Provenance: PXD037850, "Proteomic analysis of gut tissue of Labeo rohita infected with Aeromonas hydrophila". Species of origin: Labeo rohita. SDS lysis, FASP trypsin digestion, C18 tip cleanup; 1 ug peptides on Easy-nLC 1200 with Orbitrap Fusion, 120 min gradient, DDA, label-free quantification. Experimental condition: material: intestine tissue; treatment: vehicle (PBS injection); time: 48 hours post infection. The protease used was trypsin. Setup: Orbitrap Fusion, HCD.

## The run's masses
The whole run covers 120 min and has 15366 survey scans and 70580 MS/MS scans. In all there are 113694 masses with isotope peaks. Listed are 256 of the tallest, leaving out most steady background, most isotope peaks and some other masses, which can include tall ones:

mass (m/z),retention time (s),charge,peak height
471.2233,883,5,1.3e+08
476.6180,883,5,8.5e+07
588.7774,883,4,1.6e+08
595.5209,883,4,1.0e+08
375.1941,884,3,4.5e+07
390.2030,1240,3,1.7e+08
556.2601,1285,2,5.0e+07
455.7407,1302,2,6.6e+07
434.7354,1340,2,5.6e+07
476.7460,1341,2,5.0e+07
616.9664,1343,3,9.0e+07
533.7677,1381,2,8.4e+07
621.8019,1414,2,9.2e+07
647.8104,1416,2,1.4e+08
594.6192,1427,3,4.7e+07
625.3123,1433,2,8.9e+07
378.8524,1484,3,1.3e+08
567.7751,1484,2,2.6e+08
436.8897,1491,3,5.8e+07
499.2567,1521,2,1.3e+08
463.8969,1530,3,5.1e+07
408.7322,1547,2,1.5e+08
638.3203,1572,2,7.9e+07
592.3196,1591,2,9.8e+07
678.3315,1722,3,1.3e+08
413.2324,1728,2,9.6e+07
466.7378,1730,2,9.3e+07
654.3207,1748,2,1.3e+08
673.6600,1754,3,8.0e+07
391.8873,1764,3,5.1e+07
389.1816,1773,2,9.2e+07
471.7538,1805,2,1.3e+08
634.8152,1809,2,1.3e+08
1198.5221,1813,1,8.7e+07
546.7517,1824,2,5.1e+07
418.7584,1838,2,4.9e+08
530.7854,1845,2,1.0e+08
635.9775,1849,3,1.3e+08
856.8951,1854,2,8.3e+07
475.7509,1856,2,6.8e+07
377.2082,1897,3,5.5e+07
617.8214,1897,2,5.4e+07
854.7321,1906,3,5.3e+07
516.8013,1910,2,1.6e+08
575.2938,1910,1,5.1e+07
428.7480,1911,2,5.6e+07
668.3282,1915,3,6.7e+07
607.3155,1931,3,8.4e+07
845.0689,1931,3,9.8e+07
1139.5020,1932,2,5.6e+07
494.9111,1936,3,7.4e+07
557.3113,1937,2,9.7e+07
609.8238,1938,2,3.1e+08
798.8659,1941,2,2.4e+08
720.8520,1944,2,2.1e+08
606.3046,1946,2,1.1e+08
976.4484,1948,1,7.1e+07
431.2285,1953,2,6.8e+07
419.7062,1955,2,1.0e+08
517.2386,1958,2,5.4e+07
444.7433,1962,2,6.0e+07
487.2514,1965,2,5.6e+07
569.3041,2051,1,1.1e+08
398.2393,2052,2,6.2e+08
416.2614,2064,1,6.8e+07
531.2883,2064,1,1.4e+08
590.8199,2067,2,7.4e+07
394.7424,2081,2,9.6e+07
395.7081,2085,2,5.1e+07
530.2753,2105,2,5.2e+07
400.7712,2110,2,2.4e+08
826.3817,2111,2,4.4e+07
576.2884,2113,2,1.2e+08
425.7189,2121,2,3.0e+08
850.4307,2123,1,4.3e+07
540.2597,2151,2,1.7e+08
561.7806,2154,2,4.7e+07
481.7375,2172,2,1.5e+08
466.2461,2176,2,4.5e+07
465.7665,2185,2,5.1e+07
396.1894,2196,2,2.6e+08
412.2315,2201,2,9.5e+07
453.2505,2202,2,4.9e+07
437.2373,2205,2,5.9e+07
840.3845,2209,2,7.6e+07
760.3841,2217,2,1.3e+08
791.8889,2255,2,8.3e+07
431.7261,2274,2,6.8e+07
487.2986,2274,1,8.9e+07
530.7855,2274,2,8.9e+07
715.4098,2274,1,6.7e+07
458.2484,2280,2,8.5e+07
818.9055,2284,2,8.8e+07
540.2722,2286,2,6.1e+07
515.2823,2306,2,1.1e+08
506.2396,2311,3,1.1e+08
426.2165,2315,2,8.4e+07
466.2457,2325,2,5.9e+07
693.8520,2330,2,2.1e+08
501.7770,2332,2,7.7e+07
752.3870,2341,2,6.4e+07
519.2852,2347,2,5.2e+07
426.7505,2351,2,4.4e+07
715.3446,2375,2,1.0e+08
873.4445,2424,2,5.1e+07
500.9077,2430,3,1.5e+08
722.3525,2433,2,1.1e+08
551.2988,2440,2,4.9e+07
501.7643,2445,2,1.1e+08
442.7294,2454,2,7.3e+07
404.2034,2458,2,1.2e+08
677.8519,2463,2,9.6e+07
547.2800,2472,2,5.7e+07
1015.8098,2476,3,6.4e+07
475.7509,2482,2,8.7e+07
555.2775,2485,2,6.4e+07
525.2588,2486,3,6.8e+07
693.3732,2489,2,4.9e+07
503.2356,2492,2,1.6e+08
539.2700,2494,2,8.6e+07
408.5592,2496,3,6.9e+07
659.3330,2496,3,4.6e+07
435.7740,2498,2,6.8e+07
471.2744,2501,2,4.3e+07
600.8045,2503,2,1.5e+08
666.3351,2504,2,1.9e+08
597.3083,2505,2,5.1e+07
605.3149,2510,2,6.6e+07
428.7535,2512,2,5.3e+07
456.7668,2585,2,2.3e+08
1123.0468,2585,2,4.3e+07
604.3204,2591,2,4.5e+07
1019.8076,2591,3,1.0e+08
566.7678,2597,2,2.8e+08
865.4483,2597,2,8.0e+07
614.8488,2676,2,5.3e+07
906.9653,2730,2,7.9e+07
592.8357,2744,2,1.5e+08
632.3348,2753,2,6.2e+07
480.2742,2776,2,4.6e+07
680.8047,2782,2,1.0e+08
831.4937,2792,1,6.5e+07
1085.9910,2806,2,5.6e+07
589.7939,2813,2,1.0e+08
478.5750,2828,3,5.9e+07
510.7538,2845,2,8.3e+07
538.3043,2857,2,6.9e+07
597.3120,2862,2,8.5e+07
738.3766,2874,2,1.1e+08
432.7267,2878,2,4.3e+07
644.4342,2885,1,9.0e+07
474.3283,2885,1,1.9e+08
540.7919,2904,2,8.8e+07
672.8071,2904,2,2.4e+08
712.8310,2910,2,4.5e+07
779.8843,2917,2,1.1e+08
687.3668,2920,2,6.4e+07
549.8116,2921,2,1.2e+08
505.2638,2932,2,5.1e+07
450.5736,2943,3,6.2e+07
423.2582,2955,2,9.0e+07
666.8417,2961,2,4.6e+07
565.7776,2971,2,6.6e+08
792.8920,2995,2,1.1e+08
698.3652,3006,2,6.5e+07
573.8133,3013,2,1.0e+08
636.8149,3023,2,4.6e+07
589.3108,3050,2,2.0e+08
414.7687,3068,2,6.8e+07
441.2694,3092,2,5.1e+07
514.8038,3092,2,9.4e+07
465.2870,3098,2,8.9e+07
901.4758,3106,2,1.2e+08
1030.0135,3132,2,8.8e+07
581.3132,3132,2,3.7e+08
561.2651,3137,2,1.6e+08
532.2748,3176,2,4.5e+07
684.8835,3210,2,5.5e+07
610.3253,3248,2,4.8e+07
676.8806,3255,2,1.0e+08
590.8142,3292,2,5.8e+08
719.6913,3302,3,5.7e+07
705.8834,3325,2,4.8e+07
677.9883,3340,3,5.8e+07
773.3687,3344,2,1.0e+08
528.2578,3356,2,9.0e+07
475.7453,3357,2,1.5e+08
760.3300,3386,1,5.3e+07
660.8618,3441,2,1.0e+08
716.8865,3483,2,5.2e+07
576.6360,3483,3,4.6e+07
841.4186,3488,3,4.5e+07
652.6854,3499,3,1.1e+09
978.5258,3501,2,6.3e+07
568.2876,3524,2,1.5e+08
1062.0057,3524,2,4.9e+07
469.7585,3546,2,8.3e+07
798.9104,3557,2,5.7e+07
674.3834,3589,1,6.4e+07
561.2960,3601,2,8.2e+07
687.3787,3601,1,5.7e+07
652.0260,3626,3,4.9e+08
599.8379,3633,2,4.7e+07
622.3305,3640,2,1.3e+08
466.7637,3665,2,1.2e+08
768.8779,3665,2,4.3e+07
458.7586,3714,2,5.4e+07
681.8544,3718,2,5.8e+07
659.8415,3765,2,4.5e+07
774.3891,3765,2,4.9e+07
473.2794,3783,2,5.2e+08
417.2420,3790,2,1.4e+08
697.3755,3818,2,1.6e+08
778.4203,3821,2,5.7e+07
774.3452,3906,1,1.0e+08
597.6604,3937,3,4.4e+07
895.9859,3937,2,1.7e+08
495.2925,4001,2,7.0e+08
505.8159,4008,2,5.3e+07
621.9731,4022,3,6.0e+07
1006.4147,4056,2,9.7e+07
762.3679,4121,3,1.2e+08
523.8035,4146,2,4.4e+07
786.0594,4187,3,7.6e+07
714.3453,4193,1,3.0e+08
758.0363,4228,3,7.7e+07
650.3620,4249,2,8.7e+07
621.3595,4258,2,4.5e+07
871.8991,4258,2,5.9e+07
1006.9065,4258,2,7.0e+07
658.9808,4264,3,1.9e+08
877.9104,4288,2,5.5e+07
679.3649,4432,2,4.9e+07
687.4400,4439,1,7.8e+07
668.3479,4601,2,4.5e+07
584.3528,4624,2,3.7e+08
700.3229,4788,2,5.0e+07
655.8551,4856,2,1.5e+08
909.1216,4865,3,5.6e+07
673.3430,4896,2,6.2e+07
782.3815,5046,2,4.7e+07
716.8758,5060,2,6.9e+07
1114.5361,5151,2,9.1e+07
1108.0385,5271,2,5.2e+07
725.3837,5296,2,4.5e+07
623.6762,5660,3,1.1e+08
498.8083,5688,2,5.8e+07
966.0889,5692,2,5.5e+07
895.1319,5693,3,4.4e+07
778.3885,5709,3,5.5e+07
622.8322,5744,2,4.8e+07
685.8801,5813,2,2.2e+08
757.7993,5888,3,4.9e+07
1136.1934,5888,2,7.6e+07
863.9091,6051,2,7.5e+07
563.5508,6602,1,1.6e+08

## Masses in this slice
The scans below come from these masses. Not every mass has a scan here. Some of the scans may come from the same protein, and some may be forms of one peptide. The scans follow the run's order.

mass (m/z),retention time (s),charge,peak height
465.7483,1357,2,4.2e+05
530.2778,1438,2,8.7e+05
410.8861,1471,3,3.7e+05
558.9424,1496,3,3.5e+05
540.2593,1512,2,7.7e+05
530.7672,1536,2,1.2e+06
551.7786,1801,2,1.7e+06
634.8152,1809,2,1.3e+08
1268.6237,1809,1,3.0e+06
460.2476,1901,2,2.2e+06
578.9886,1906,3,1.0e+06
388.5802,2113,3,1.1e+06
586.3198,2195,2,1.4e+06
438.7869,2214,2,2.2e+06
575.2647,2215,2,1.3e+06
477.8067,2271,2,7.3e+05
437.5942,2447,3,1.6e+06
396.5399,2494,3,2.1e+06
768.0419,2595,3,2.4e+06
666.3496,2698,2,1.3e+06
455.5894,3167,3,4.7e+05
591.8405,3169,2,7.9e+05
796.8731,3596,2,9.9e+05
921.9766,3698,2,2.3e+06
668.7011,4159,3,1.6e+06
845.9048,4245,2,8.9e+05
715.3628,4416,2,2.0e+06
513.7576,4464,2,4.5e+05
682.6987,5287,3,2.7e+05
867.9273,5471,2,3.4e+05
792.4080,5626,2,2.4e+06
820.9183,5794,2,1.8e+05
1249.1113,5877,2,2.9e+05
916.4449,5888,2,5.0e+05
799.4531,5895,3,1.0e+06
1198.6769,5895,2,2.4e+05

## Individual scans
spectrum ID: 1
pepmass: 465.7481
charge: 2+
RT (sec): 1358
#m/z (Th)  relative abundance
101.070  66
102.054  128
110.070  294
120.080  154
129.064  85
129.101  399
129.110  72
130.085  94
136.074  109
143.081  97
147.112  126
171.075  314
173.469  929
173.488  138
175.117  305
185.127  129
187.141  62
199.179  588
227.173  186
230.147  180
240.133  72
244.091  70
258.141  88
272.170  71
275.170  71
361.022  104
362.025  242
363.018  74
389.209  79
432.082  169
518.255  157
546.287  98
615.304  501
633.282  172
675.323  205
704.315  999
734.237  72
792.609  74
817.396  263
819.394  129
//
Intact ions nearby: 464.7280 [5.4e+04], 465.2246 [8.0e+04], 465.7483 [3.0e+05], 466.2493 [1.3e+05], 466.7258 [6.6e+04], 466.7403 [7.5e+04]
Assignment: ILADENQK
Reliability: secure, 99%
Identified fragments: y1 = 147.112, y2 = 275.170, y3 = 389.209, y4 = 518.255, y5 = 633.282, y6 = 704.315, y7 = 817.396, b2 = 227.173, y1-18 = 129.101, y1-17 = 130.085, y2-17 = 258.141, a2 = 199.179, imm. Q = 101.070, imm. E = 102.054

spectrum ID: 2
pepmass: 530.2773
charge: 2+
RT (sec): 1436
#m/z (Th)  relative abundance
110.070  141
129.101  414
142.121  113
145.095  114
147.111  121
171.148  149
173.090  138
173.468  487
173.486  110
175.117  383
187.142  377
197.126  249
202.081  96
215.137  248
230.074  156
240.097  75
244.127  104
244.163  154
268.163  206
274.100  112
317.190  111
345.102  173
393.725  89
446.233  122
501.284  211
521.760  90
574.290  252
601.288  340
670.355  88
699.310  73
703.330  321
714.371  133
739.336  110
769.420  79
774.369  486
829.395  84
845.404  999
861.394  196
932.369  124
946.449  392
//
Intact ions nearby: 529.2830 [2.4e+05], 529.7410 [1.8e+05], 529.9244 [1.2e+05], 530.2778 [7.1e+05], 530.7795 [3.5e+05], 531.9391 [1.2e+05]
Assignment: ITAAEQEAAR
Reliability: secure, 99%
Identified fragments: y1 = 175.117, y3 = 317.190, y4 = 446.233, y5 = 574.290, y6 = 703.330, y7 = 774.369, y8 = 845.404, y9 = 946.449, b2 = 215.137, b2-18 = 197.126, b3-18 = 268.163, a2 = 187.142, p-17^2 = 521.760, int TA-28 = 145.095, int TA = 173.090, int TAA = 244.127

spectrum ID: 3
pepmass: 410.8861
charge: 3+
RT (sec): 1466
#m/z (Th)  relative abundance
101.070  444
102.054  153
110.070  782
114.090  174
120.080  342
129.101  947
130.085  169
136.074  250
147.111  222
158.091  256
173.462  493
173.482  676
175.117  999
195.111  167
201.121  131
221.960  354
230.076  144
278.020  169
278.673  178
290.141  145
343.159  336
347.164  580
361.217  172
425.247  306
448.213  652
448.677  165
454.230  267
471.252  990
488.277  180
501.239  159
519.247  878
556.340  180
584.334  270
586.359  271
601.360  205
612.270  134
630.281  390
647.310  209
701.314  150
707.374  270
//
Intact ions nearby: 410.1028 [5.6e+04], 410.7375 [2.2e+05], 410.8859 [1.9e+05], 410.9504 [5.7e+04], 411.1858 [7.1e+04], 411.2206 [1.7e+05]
Assignment: KINDIQATGDR
Reliability: secure, 99%
Identified fragments: y1 = 175.117, y2 = 290.141, y3 = 347.164, y4 = 448.213, y5 = 519.247, y6 = 647.310, b4 = 471.252, b5 = 584.334, y1-17 = 158.091, y5-18 = 501.239, y6-17 = 630.281, b4-17 = 454.230, a5 = 556.340, int ND = 230.076, int IND = 343.159, imm. Q = 101.070

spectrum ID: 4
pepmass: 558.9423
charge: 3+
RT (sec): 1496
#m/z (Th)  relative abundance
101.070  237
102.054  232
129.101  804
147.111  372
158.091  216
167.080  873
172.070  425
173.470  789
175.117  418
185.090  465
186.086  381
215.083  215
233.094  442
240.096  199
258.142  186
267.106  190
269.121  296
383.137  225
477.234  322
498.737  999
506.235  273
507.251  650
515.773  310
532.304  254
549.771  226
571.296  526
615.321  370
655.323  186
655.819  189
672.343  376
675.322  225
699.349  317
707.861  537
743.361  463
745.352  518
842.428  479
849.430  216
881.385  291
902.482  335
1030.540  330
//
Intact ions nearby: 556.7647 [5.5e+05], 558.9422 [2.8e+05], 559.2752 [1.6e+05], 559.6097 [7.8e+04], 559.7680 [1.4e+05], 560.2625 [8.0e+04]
Assignment: EMANAQQEQIKQEK
Reliability: secure, 99%
Identified fragments: y1 = 147.111, y4 = 532.304, y7 = 902.482, y8 = 1030.540, y8^2 = 515.773, y10^2 = 615.321, y11^2 = 672.343, y12^2 = 707.861, y1-18 = 129.101, y2-18 = 258.142, y12-17^2 = 699.349, a1 = 102.054, a2 = 233.094, imm. Q = 101.070

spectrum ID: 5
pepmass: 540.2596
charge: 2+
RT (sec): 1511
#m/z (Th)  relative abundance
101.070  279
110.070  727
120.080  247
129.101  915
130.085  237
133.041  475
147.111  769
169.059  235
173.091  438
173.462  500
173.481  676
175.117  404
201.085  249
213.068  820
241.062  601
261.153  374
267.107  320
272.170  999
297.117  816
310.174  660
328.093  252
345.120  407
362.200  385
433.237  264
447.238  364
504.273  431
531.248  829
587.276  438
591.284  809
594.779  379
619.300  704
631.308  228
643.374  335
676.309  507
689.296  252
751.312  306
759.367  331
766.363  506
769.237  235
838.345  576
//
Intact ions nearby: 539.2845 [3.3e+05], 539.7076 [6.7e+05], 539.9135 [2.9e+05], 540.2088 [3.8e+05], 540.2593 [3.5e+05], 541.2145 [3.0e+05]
Assignment: QGQFDAATNK
Reliability: secure, 99%
Identified fragments: y1 = 147.111, y2 = 261.153, y3 = 362.200, y4 = 433.237, y5 = 504.273, y6 = 619.300, y7 = 766.363, y1-18 = 129.101, y1-17 = 130.085, b2-17 = 169.059, b3-17 = 297.117, a1 = 101.070, p-18^2 = 531.248, imm. F = 120.080

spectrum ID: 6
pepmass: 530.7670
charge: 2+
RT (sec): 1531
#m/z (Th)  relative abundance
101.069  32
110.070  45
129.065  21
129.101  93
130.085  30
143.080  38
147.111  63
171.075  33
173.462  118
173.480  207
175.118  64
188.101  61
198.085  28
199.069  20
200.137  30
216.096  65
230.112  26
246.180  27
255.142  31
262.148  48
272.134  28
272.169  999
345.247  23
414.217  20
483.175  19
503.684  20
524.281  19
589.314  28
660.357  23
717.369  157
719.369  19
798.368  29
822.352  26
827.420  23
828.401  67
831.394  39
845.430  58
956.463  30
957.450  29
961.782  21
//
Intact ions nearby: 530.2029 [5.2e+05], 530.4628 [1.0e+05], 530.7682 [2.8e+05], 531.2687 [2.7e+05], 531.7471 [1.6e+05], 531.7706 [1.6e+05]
Assignment: NTQGAEDVVK
Reliability: secure, 99%
Identified fragments: y1 = 147.111, y2 = 246.180, y3 = 345.247, y5 = 589.314, y6 = 660.357, y7 = 717.369, y8 = 845.430, b2 = 216.096, y1-18 = 129.101, y1-17 = 130.085, y8-18 = 827.420, y8-17 = 828.401, y8-18^2 = 414.217, b2-18 = 198.085, b2-17 = 199.069, a2 = 188.101, imm. Q = 101.069

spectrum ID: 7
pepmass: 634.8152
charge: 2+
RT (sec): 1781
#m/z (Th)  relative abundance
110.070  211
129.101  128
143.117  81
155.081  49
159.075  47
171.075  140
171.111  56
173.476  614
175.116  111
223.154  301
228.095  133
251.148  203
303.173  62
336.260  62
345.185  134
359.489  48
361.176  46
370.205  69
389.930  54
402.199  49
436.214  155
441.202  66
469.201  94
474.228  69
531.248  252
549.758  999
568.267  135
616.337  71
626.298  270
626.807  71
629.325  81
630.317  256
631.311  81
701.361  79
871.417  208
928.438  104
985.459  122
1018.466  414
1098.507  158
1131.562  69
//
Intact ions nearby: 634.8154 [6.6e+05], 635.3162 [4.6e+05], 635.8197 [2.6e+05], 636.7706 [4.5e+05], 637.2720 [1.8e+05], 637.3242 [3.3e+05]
Assignment: HIAESDLAEQR
Reliability: secure, 99%
Identified fragments: y1 = 175.116, y2 = 303.173, y5 = 616.337, y8^2 = 474.228, y9 = 1018.466, y10 = 1131.562, b2 = 251.148, a2 = 223.154, p-17^2 = 626.298, imm. H = 110.070

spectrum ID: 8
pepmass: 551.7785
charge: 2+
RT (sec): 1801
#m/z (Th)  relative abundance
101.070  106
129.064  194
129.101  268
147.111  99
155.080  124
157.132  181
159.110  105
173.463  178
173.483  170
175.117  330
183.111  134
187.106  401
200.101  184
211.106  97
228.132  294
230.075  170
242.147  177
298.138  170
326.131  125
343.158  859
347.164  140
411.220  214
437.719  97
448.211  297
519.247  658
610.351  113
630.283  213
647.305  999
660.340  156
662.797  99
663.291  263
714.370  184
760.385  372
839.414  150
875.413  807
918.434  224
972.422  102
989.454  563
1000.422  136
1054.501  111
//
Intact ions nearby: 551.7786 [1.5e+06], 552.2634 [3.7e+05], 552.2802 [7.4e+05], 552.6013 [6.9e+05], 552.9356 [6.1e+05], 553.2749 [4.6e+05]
Compared with scan 3, the neutral mass is about 128.09 Da lighter. Shared peaks include scan 3's y1, y3, y4, y5 and y6. Shifted by that mass: scan 3's b4 to 343.158 (b3 here).
Assignment: INDIQATGDR
Reliability: secure, 99%
Identified fragments: y1 = 175.117, y3 = 347.164, y4 = 448.211, y5 = 519.247, y6 = 647.305, y7 = 760.385, y8 = 875.413, y9 = 989.454, b2 = 228.132, b3 = 343.158, y6-17 = 630.283, y9-17 = 972.422, b2-17 = 211.106, b3-17 = 326.131, int QA = 200.101, int ND = 230.075, int IQ = 242.147, imm. Q = 101.070

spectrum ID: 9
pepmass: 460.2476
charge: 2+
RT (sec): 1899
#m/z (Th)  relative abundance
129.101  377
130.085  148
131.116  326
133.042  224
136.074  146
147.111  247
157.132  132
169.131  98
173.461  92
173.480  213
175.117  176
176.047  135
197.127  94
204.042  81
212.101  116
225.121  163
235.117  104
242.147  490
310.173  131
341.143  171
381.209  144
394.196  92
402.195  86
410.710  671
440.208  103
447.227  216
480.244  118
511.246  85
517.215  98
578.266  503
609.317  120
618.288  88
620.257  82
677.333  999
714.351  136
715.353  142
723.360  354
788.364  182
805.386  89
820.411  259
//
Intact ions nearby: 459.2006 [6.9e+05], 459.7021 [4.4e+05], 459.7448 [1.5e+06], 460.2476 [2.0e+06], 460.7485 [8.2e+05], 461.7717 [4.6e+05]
Assignment: VPNEVAYK
Reliability: secure, 99%
Identified fragments: y1 = 147.111, y2 = 310.173, y3 = 381.209, y5 = 609.317, y6 = 723.360, y7 = 820.411, y7^2 = 410.710, b2 = 197.127, b4 = 440.208, y1-18 = 129.101, y1-17 = 130.085, y7-17^2 = 402.195, a2 = 169.131, int PNE = 341.143, int PNEVA = 511.246, imm. Y = 136.074
Further peaks fit a co-eluting peptide: LQVMANSR (2+, m/z 459.75): y1 = 175.117, b2 = 242.147, y4 = 447.227, y5 = 578.266, y6 = 677.333, y7 = 805.386

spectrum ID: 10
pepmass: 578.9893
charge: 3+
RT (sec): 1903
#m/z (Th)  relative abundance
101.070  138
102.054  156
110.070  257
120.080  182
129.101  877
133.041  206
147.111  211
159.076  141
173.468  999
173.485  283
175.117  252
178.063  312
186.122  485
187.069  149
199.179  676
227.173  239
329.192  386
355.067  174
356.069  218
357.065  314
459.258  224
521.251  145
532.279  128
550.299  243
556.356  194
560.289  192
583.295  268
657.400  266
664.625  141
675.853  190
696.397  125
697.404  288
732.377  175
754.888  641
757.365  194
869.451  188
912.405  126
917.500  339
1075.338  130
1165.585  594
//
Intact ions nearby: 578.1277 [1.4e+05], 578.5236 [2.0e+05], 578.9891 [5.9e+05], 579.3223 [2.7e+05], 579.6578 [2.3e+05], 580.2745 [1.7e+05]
Assignment: LLSAGKPAQHTVEVER
Reliability: probable, 90%
Identified fragments: y1 = 175.117, y6 = 732.377, y10 = 1165.585, y10^2 = 583.295, y12^2 = 675.853, y14^2 = 754.888, b2 = 227.173, a2 = 199.179, imm. Q = 101.070, imm. E = 102.054, imm. H = 110.070

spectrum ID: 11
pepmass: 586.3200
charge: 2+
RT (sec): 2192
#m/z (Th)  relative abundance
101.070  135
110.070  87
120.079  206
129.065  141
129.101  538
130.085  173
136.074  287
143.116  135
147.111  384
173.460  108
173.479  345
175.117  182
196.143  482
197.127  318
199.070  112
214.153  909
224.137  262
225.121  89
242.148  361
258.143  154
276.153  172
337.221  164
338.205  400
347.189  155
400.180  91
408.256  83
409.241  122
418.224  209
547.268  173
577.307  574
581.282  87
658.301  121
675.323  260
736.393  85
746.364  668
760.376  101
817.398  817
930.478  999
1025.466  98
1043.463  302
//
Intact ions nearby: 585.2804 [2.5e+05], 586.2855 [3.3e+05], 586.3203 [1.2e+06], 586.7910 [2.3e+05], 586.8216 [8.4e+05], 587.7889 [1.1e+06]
Assignment: QILAAQEAAEK
Reliability: secure, 99%
Identified fragments: y1 = 147.111, y2 = 276.153, y3 = 347.189, y4 = 418.224, y5 = 547.268, y6 = 675.323, y7 = 746.364, y8 = 817.398, y9 = 930.478, b2 = 242.148, y1-18 = 129.101, y1-17 = 130.085, y2-18 = 258.143, y6-17 = 658.301, b2-18 = 224.137, b2-17 = 225.121, b3-18 = 337.221, b3-17 = 338.205, b4-18 = 408.256, b4-17 = 409.241, b7-18 = 736.393, a1 = 101.070, a2 = 214.153, p-18^2 = 577.307, int AAQE = 400.180

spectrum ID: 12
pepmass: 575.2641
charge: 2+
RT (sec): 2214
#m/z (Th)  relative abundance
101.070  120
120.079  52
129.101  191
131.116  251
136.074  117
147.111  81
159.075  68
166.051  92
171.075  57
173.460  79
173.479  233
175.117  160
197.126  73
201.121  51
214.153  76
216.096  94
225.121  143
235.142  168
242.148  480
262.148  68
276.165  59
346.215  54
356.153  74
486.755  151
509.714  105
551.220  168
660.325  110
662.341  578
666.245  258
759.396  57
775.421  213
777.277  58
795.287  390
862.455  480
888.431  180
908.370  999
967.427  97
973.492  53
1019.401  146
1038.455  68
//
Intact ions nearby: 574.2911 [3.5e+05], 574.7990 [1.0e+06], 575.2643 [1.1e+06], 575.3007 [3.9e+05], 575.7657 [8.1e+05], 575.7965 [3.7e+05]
Assignment: LQIEDC[+57.0215]ESR
Reliability: secure, 99%
Identified fragments: y1 = 175.117, y2 = 262.148, y4 = 551.220, y5 = 666.245, y6 = 795.287, y7 = 908.370, b2 = 242.148, y6-18 = 777.277, y8-17 = 1019.401, y8-18^2 = 509.714, b2-17 = 225.121, a2 = 214.153, imm. Q = 101.070

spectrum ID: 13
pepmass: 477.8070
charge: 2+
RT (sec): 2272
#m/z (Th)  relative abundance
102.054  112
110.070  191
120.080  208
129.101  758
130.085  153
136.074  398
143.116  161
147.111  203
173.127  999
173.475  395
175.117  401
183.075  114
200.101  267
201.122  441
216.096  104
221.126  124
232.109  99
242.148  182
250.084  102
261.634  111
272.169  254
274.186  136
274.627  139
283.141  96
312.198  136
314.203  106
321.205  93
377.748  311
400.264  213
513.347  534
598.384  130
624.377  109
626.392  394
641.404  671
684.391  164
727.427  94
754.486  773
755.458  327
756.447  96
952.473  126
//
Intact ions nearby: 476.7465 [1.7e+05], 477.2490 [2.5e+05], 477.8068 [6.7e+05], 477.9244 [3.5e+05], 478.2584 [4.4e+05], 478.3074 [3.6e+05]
Assignment: SIIQLKPR
Reliability: probable, 95%
Identified fragments: y1 = 175.117, y2 = 272.169, y3 = 400.264, y4 = 513.347, y5 = 641.404, y5^2 = 321.205, y6 = 754.486, y6^2 = 377.748, b2 = 201.122, b3 = 314.203, y5-17 = 624.377, a2 = 173.127, int IQ = 242.148

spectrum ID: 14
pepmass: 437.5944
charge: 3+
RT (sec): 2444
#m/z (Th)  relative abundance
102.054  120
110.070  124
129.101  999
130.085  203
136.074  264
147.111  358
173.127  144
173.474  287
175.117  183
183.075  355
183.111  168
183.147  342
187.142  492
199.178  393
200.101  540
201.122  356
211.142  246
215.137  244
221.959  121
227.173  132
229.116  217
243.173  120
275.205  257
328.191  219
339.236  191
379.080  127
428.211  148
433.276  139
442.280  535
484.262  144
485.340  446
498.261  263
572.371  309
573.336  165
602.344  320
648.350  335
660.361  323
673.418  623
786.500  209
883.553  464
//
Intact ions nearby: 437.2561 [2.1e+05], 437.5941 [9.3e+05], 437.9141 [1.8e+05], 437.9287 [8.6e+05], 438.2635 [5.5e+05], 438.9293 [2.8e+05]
Assignment: AQVEPLTSPLKK
Reliability: secure, 99%
Identified fragments: y1 = 147.111, y2 = 275.205, y4 = 485.340, y4^2 = 243.173, y5 = 572.371, y6 = 673.418, y7 = 786.500, y8 = 883.553, y8^2 = 442.280, b2 = 200.101, b4 = 428.211, y1-18 = 129.101, y1-17 = 130.085, y8-18^2 = 433.276, b2-17 = 183.075, int PL-28 = 183.147, int LT-28 = 187.142, int VE-28 = 201.122, int PL = 211.142, int LT = 215.137, int VE = 229.116, int PLK = 339.236, imm. E = 102.054

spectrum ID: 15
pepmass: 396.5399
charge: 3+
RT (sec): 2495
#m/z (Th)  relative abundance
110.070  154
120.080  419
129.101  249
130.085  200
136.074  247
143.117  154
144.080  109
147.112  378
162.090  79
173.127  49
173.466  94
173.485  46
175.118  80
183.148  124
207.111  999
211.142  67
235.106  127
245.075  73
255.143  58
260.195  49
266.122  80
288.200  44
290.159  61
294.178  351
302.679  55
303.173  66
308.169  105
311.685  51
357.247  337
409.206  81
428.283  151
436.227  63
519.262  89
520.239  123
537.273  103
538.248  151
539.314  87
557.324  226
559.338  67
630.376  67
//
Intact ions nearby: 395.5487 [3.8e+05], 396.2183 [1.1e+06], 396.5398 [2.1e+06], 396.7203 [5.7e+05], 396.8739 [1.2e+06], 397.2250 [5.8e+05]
Assignment: GLHQTIEDFK
Reliability: secure, 99%
Identified fragments: y1 = 147.112, y2 = 294.178, y3 = 409.206, y4 = 538.248, b3 = 308.169, b4 = 436.227, b5 = 537.273, y1-18 = 129.101, y1-17 = 130.085, y4-18 = 520.239, b3-18 = 290.159, b5-18 = 519.262, a2 = 143.117, imm. H = 110.070, imm. F = 120.080

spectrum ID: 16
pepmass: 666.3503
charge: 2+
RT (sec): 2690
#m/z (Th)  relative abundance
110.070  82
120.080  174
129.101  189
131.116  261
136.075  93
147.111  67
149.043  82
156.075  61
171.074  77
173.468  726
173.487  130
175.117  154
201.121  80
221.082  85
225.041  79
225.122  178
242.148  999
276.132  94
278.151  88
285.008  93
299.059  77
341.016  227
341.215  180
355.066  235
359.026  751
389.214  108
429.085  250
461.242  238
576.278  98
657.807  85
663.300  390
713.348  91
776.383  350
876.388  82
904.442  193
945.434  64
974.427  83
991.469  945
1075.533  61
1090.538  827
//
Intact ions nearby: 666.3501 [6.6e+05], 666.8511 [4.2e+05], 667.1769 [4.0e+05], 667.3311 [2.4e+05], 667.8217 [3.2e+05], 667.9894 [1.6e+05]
Assignment: LQVSQLSDAQSR
Reliability: secure, 99%
Identified fragments: y1 = 175.117, y4 = 461.242, y6 = 663.300, y7 = 776.383, y8 = 904.442, y9 = 991.469, y10 = 1090.538, b2 = 242.148, b3 = 341.215, b2-17 = 225.122, int LS = 201.121

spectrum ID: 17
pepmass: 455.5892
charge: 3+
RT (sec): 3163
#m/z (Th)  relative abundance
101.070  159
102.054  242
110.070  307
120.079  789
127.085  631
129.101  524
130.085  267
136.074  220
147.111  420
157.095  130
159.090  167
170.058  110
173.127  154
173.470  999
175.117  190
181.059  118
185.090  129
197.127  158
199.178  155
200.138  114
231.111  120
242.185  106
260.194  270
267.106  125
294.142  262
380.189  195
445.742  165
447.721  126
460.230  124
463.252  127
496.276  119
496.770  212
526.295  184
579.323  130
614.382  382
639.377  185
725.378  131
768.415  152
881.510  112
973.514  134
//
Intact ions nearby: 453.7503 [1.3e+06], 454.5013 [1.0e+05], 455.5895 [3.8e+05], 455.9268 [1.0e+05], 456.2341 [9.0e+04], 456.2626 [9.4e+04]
Assignment: QNIQLELHELK
Reliability: secure, 99%
Identified fragments: y1 = 147.111, y2 = 260.194, y4 = 526.295, y5 = 639.377, y6 = 768.415, y7 = 881.510, y1-18 = 129.101, y1-17 = 130.085, y2-18 = 242.185, y8-18^2 = 496.276, y8-17^2 = 496.770, b5-18 = 579.323, a1 = 101.070, int ELH = 380.189, imm. E = 102.054, imm. H = 110.070

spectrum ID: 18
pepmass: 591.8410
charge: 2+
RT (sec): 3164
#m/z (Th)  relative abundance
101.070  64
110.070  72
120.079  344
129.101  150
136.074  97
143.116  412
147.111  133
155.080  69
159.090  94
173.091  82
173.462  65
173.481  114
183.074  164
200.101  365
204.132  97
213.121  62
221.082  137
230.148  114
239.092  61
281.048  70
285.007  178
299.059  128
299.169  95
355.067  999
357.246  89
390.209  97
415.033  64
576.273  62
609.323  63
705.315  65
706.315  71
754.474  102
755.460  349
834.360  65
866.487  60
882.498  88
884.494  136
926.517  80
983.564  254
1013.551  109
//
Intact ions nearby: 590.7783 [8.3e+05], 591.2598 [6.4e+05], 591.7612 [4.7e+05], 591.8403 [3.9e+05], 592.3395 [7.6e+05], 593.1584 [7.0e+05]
Compared with scan 14, the neutral mass is about 128.09 Da lighter. Recurring here: that scan's b2 and y1. Moved by the same mass: scan 14's y4 to 357.246 (y3 here), y8 to 755.460 (y7 here).
Assignment: AQVEPLTSPLK
Reliability: secure, 99%
Identified fragments: y1 = 147.111, y3 = 357.246, y7 = 755.460, y8 = 884.494, y9 = 983.564, b2 = 200.101, b3 = 299.169, y1-18 = 129.101, y8-18 = 866.487, b2-17 = 183.074, imm. Q = 101.070

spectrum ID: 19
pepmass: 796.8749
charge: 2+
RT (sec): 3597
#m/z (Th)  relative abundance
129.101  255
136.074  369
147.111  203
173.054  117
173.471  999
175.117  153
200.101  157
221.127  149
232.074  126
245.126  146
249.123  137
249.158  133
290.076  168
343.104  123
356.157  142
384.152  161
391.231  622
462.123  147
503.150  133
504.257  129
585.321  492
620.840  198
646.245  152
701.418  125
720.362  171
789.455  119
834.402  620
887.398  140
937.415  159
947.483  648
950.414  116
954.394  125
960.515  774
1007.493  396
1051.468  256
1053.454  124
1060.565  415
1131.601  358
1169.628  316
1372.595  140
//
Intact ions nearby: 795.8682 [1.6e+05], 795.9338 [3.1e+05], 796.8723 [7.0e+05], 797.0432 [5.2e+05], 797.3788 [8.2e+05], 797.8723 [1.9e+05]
Assignment: GDEC[+57.0215]ALINNSQPFK
Reliability: secure, 99%
Identified fragments: y1 = 147.111, y3 = 391.231, y6 = 720.362, y7 = 834.402, y8 = 947.483, y9 = 1060.565, y10 = 1131.601, b2 = 173.054, b4 = 462.123, b6 = 646.245, y1-18 = 129.101

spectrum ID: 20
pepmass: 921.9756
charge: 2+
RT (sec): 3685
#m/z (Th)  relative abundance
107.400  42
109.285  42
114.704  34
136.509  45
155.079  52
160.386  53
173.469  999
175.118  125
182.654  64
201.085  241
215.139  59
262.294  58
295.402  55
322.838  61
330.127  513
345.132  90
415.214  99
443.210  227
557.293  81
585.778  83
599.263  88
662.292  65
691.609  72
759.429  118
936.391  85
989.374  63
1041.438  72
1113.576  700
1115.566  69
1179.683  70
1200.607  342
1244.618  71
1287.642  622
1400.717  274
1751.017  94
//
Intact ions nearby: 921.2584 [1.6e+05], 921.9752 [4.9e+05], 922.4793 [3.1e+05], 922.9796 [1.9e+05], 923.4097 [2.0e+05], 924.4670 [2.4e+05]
Assignment: AEEILSSPEQSSTPVLR
Reliability: secure, 99%
Identified fragments: y1 = 175.118, y7 = 759.429, y10 = 1113.576, y10^2 = 557.293, y11 = 1200.607, y12 = 1287.642, y13 = 1400.717, b2 = 201.085, b3 = 330.127, b4 = 443.210, a4 = 415.214

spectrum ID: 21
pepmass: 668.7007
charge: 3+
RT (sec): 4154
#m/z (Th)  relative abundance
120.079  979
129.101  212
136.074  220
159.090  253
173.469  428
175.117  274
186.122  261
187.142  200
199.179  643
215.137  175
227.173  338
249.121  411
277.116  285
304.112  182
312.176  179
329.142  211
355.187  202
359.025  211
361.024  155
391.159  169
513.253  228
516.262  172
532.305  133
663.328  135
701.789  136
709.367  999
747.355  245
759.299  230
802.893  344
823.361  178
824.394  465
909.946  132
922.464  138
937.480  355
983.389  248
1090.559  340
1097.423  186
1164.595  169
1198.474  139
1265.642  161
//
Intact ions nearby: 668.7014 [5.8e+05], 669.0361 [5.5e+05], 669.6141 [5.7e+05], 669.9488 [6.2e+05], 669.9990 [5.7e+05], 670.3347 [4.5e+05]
Assignment: LLEAQIATGGIIDPVNSHR
Reliability: secure, 99%
Identified fragments: y1 = 175.117, y2 = 312.176, y4 = 513.253, y6 = 709.367, y6^2 = 355.187, y7 = 824.394, y8 = 937.480, y11 = 1164.595, y12 = 1265.642, b2 = 227.173, y10-17 = 1090.559, a2 = 199.179, int EAQ = 329.142

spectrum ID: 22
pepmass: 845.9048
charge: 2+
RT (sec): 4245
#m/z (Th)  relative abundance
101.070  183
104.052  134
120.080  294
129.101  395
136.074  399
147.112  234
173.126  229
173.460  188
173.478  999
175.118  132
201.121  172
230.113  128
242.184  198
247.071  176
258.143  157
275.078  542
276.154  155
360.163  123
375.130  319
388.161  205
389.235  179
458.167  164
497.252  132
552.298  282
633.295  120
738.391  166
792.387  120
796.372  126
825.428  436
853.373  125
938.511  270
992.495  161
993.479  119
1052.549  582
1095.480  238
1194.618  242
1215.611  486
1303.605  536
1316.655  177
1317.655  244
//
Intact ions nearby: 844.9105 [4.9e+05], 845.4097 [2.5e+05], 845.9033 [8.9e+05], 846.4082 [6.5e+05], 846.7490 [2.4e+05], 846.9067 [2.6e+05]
Assignment: MDQTYNLSSVYLEK
Reliability: secure, 99%
Identified fragments: y1 = 147.112, y2 = 276.154, y3 = 389.235, y4 = 552.298, y6 = 738.391, y7 = 825.428, y8 = 938.511, y9 = 1052.549, y10 = 1215.611, y11 = 1316.655, b2 = 247.071, b3 = 375.130, y1-18 = 129.101, y2-18 = 258.143, b4-18 = 458.167, int LS-28 = 173.126, int LS = 201.121, int QT = 230.113, imm. Q = 101.070, imm. M = 104.052, imm. Y = 136.074, y11 isotope = 1317.655

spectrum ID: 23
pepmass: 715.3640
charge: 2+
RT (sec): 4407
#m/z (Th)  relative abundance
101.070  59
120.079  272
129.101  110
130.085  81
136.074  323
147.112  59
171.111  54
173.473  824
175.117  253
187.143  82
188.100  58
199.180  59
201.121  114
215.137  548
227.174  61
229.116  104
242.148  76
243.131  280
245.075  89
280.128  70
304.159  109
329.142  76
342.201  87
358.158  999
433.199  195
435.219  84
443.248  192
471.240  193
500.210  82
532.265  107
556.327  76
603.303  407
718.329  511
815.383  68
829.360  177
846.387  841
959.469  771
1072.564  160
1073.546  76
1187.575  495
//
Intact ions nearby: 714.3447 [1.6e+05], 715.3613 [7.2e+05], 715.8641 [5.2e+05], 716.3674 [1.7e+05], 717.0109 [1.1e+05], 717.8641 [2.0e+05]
Assignment: LEDLLQDAVEER
Reliability: secure, 99%
Identified fragments: y1 = 175.117, y2 = 304.159, y3 = 433.199, y4 = 532.265, y5 = 603.303, y6 = 718.329, y7 = 846.387, y8 = 959.469, y10 = 1187.575, b2 = 243.131, b3 = 358.158, b4 = 471.240, y7-17 = 829.360, a2 = 215.137, a4 = 443.248, int AV = 171.111, int LL-28 = 199.180, int DL-28 = 201.121, int LL = 227.174, int DL = 229.116, int LQ = 242.148, int ED = 245.075, int DLL = 342.201, imm. Q = 101.070

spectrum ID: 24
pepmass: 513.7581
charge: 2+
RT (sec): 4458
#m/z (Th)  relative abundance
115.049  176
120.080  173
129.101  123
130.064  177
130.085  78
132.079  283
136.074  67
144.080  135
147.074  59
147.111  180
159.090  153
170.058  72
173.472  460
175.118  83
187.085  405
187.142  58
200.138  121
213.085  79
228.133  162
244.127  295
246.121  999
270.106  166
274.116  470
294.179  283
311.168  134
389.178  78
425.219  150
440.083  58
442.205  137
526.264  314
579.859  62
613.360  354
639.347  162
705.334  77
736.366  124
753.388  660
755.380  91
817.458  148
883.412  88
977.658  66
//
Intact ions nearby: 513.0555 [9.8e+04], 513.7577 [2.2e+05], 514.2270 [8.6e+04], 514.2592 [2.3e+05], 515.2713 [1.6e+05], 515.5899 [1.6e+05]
Assignment: SWNITMFK
Reliability: secure, 99%
Identified fragments: y1 = 147.111, y2 = 294.179, y3 = 425.219, y4 = 526.264, y5 = 639.347, y6 = 753.388, b2 = 274.116, y1-18 = 129.101, y1-17 = 130.085, y6-17 = 736.366, a2 = 246.121, int NI-28 = 200.138, int NI = 228.133, imm. F = 120.080, imm. W = 159.090

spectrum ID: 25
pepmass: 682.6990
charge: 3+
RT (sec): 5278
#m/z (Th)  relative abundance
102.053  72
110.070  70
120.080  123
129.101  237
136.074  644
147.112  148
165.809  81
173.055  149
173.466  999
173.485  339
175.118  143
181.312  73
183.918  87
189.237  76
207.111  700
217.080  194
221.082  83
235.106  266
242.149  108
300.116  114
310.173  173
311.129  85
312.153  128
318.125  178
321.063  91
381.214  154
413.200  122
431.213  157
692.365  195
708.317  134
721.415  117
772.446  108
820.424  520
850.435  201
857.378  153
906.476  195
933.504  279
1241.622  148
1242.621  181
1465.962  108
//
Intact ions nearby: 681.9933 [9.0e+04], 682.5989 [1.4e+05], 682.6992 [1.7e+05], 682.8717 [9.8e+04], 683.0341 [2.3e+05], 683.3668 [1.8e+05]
Assignment: AYIDTIKDYELQLVAYK
Reliability: probable, 90%
Identified fragments: y1 = 147.112, y2 = 310.173, y3 = 381.214, y6 = 721.415, y10 = 1241.622, y15^2 = 906.476, b2 = 235.106, y1-18 = 129.101, a2 = 207.111, imm. E = 102.053, imm. Y = 136.074, y10 isotope = 1242.621

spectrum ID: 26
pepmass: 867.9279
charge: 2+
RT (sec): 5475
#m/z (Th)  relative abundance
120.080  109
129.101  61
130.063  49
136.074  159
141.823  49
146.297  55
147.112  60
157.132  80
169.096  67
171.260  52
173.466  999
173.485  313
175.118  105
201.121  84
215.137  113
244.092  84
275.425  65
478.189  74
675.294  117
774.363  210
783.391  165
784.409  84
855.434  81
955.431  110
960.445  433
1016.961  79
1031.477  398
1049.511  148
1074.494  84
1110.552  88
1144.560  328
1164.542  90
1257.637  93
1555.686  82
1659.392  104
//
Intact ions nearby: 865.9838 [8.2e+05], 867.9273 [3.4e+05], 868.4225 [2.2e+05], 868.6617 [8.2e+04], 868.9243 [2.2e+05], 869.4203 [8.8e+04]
Assignment: YAQDLLAWVEENQR
Reliability: secure, 99%
Identified fragments: y1 = 175.118, y5 = 675.294, y6 = 774.363, y7 = 960.445, y8 = 1031.477, y9 = 1144.560, y10 = 1257.637, b4 = 478.189, imm. Y = 136.074

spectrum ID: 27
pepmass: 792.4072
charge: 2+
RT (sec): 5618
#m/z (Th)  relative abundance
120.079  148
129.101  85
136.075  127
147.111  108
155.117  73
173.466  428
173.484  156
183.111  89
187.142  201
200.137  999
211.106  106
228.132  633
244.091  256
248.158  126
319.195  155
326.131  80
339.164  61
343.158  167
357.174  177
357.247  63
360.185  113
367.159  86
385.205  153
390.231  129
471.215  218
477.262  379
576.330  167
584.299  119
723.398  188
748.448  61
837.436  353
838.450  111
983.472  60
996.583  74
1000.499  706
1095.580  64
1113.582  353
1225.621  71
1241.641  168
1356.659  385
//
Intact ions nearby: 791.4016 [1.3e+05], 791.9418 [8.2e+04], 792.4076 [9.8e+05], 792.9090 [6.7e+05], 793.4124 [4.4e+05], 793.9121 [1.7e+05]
Assignment: NLDQLYNFVSAATK
Reliability: secure, 99%
Identified fragments: y1 = 147.111, y2 = 248.158, y3 = 319.195, y4 = 390.231, y5 = 477.262, y6 = 576.330, y7 = 723.398, y8 = 837.436, y9 = 1000.499, y10 = 1113.582, y11 = 1241.641, y12 = 1356.659, b2 = 228.132, b3 = 343.158, b4 = 471.215, b5 = 584.299, y1-18 = 129.101, y9-17 = 983.472, y10-18 = 1095.580, b2-17 = 211.106, b3-17 = 326.131, a2 = 200.137, int DQ = 244.091, int LDQ = 357.174, imm. F = 120.079, imm. Y = 136.075

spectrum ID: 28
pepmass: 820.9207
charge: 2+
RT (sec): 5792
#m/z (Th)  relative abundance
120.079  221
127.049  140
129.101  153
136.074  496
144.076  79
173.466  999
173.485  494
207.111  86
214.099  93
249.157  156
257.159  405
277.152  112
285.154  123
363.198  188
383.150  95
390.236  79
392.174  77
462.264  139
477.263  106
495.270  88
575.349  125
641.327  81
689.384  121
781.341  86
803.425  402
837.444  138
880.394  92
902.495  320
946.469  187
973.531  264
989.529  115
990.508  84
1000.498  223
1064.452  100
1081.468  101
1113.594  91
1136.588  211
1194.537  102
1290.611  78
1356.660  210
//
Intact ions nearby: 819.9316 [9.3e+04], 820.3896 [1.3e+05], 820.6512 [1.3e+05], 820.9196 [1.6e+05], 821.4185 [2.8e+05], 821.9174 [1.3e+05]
Assignment: [+57.0215]-NLDQLYNFVSAATK
Reliability: outside chance, 30%
Identified fragments: y4 = 390.236, y5 = 477.263, y8 = 837.444, y9 = 1000.498, y10 = 1113.594, y12 = 1356.660, b2 = 285.154, b5 = 641.327, y1-18 = 129.101, b3-17 = 383.150, a1 = 144.076, a2 = 257.159, imm. F = 120.079, imm. Y = 136.074

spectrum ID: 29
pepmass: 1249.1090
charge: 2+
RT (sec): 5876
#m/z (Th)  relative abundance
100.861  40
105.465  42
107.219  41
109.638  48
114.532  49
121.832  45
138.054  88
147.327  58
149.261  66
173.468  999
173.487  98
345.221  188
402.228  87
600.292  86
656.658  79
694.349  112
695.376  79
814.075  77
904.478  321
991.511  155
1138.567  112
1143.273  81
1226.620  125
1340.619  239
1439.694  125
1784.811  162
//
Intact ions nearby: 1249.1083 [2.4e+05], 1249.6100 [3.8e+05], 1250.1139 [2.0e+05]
Assignment: VLN[+0.9840]GQSISEEVDSFSPLSFDGIR
Reliability: probable, 85%
Identified fragments: y3 = 345.221, y6 = 694.349, y8 = 904.478, y9 = 991.511, y10 = 1138.567, y12 = 1340.619, y13 = 1439.694, y16 = 1784.811, b6 = 600.292

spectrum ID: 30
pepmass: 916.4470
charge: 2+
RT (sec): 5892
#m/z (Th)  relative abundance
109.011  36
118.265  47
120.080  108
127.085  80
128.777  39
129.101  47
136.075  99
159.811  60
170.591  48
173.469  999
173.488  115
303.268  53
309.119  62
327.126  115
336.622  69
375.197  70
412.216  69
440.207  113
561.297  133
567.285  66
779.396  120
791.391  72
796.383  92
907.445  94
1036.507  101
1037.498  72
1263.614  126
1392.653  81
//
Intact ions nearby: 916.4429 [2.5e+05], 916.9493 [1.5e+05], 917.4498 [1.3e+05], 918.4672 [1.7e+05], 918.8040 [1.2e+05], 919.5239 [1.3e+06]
Assignment: [-17.0265]-QTNLENLEQAFSVAER
Reliability: secure, 99%
Identified fragments: y3 = 375.197, y5 = 561.297, y7 = 779.396, y8 = 907.445, y9 = 1036.507, y11 = 1263.614, y12 = 1392.653, b3 = 327.126, b4 = 440.207, b7 = 796.383, b3-18 = 309.119, a4 = 412.216, imm. F = 120.080

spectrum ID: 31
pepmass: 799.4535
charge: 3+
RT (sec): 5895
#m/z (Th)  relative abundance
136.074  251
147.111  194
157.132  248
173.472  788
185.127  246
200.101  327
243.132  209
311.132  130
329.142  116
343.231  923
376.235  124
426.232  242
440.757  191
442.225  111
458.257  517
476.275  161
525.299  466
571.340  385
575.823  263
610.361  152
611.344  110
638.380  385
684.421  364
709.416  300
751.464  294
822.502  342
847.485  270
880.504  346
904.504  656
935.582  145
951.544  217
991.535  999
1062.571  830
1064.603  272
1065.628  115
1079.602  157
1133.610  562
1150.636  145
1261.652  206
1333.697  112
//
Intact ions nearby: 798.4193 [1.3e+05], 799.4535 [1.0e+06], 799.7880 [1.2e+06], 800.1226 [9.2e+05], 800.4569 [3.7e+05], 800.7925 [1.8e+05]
Assignment: IAPGTGLVLLEAQAASGYIIDPVK
Reliability: secure, 99%
Identified fragments: y1 = 147.111, y3 = 343.231, y4 = 458.257, y5 = 571.340, y6 = 684.421, y7 = 847.485, y8 = 904.504, y9 = 991.535, y10 = 1062.571, y11 = 1133.610, b2 = 185.127, b8 = 709.416, b9 = 822.502, b10 = 935.582, a2 = 157.132, int AQ = 200.101, int LE = 243.132, int EAQ-18 = 311.132, int EAQ = 329.142, int PGTGL = 426.232, int LEAQ = 442.225, int PGTGLV = 525.299, imm. Y = 136.074

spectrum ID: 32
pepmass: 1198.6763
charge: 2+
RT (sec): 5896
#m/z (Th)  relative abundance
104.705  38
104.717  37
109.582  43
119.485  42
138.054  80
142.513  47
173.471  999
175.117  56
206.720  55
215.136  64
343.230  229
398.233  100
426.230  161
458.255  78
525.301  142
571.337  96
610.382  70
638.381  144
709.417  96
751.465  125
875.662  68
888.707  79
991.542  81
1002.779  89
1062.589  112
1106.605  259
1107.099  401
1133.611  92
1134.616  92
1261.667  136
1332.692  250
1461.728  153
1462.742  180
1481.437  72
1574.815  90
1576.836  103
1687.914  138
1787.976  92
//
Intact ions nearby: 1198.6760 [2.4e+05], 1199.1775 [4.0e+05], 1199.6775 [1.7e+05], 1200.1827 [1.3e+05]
The same neutral mass as scan 31, at another charge and at about the same time. Recurring here: that scan's b8, y3, y4, y5, y9 and y11.
Assignment: IAPGTGLVLLEAQAASGYIIDPVK
Reliability: probable, 90%
Identified fragments: y3 = 343.230, y4 = 458.255, y5 = 571.337, y9 = 991.542, y11 = 1133.611, y12 = 1261.667, y13 = 1332.692, y14 = 1461.728, y15 = 1574.815, y16 = 1687.914, y22^2 = 1106.605, b8 = 709.417, int PGTGL = 426.230, int PGTGLV = 525.301, y22^2 isotope = 1107.099, y11 isotope = 1134.616, y14 isotope = 1462.742

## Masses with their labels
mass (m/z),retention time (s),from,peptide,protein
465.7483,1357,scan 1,ILADENQK,Plectin (A0ABQ8LYS5)
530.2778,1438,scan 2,ITAAEQEAAR,Plectin (A0ABQ8LYS5)
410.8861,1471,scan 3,KINDIQATGDR,Plectin (A0ABQ8LYS5)
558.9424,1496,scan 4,EMANAQQEQIKQEK,a variant or close relative of Plectin (A0ABQ8LYS5)
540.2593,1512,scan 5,QGQFDAATNK,Plectin (A0ABQ8LYS5)
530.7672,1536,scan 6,NTQGAEDVVK,Plectin (A0ABQ8LYS5)
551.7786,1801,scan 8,INDIQATGDR,Plectin (A0ABQ8LYS5)
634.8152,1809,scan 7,HIAESDLAEQR,Plectin (A0ABQ8LYS5)
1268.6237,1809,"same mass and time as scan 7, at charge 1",HIAESDLAEQR,Plectin (A0ABQ8LYS5)
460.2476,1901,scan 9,VPNEVAYK,Plectin (A0ABQ8LYS5)
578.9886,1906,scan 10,LLSAGKPAQHTVEVER,Plectin (A0ABQ8LYS5)
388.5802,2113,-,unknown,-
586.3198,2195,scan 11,QILAAQEAAEK,Plectin (A0ABQ8LYS5)
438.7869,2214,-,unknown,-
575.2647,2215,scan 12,LQIEDC[+57.0215]ESR,Plectin (A0ABQ8LYS5)
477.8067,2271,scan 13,SIIQLKPR,Plectin (A0ABQ8LYS5)
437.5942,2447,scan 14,AQVEPLTSPLKK,Plectin (A0ABQ8LYS5)
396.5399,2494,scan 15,GLHQTIEDFK,Plectin (A0ABQ8LYS5)
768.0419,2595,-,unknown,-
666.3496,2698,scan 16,LQVSQLSDAQSR,Plectin (A0ABQ8LYS5)
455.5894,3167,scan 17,QNIQLELHELK,Plectin (A0ABQ8LYS5)
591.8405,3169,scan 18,AQVEPLTSPLK,Plectin (A0ABQ8LYS5)
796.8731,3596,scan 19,GDEC[+57.0215]ALINNSQPFK,Plectin (A0ABQ8LYS5)
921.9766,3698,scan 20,AEEILSSPEQSSTPVLR,Plectin (A0ABQ8LYS5)
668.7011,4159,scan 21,LLEAQIATGGIIDPVNSHR,Plectin (A0ABQ8LYS5)
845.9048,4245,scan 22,MDQTYNLSSVYLEK,Plectin (A0ABQ8LYS5)
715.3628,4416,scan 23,LEDLLQDAVEER,Plectin (A0ABQ8LYS5)
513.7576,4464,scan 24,SWNITMFK,Plectin (A0ABQ8LYS5)
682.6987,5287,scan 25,AYIDTIKDYELQLVAYK,Plectin (A0ABQ8LYS5)
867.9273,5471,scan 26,YAQDLLAWVEENQR,Plectin (A0ABQ8LYS5)
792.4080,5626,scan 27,NLDQLYNFVSAATK,Plectin (A0ABQ8LYS5)
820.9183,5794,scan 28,[+57.0215]-NLDQLYNFVSAATK (only a guess),"Plectin (A0ABQ8LYS5), if the peptide is right"
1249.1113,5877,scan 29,VLN[+0.9840]GQSISEEVDSFSPLSFDGIR,Plectin (A0ABQ8LYS5)
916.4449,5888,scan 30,[-17.0265]-QTNLENLEQAFSVAER,Plectin (A0ABQ8LYS5)
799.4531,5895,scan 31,IAPGTGLVLLEAQAASGYIIDPVK,Plectin (A0ABQ8LYS5)
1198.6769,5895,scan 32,IAPGTGLVLLEAQAASGYIIDPVK,Plectin (A0ABQ8LYS5)

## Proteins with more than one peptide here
- Scans 1, 2, 3, 4, 5, 6, 7, 8, 9, 10, 11, 12, 13, 14, 15, 16, 17, 18, 19, 20, 21, 22, 23, 24, 25, 26, 27, 29, 30, 31 and 32: 30 peptides of Plectin (H4Q32_024422, A0ABQ8LYS5) or of its close relatives. Scan 28 may belong here too.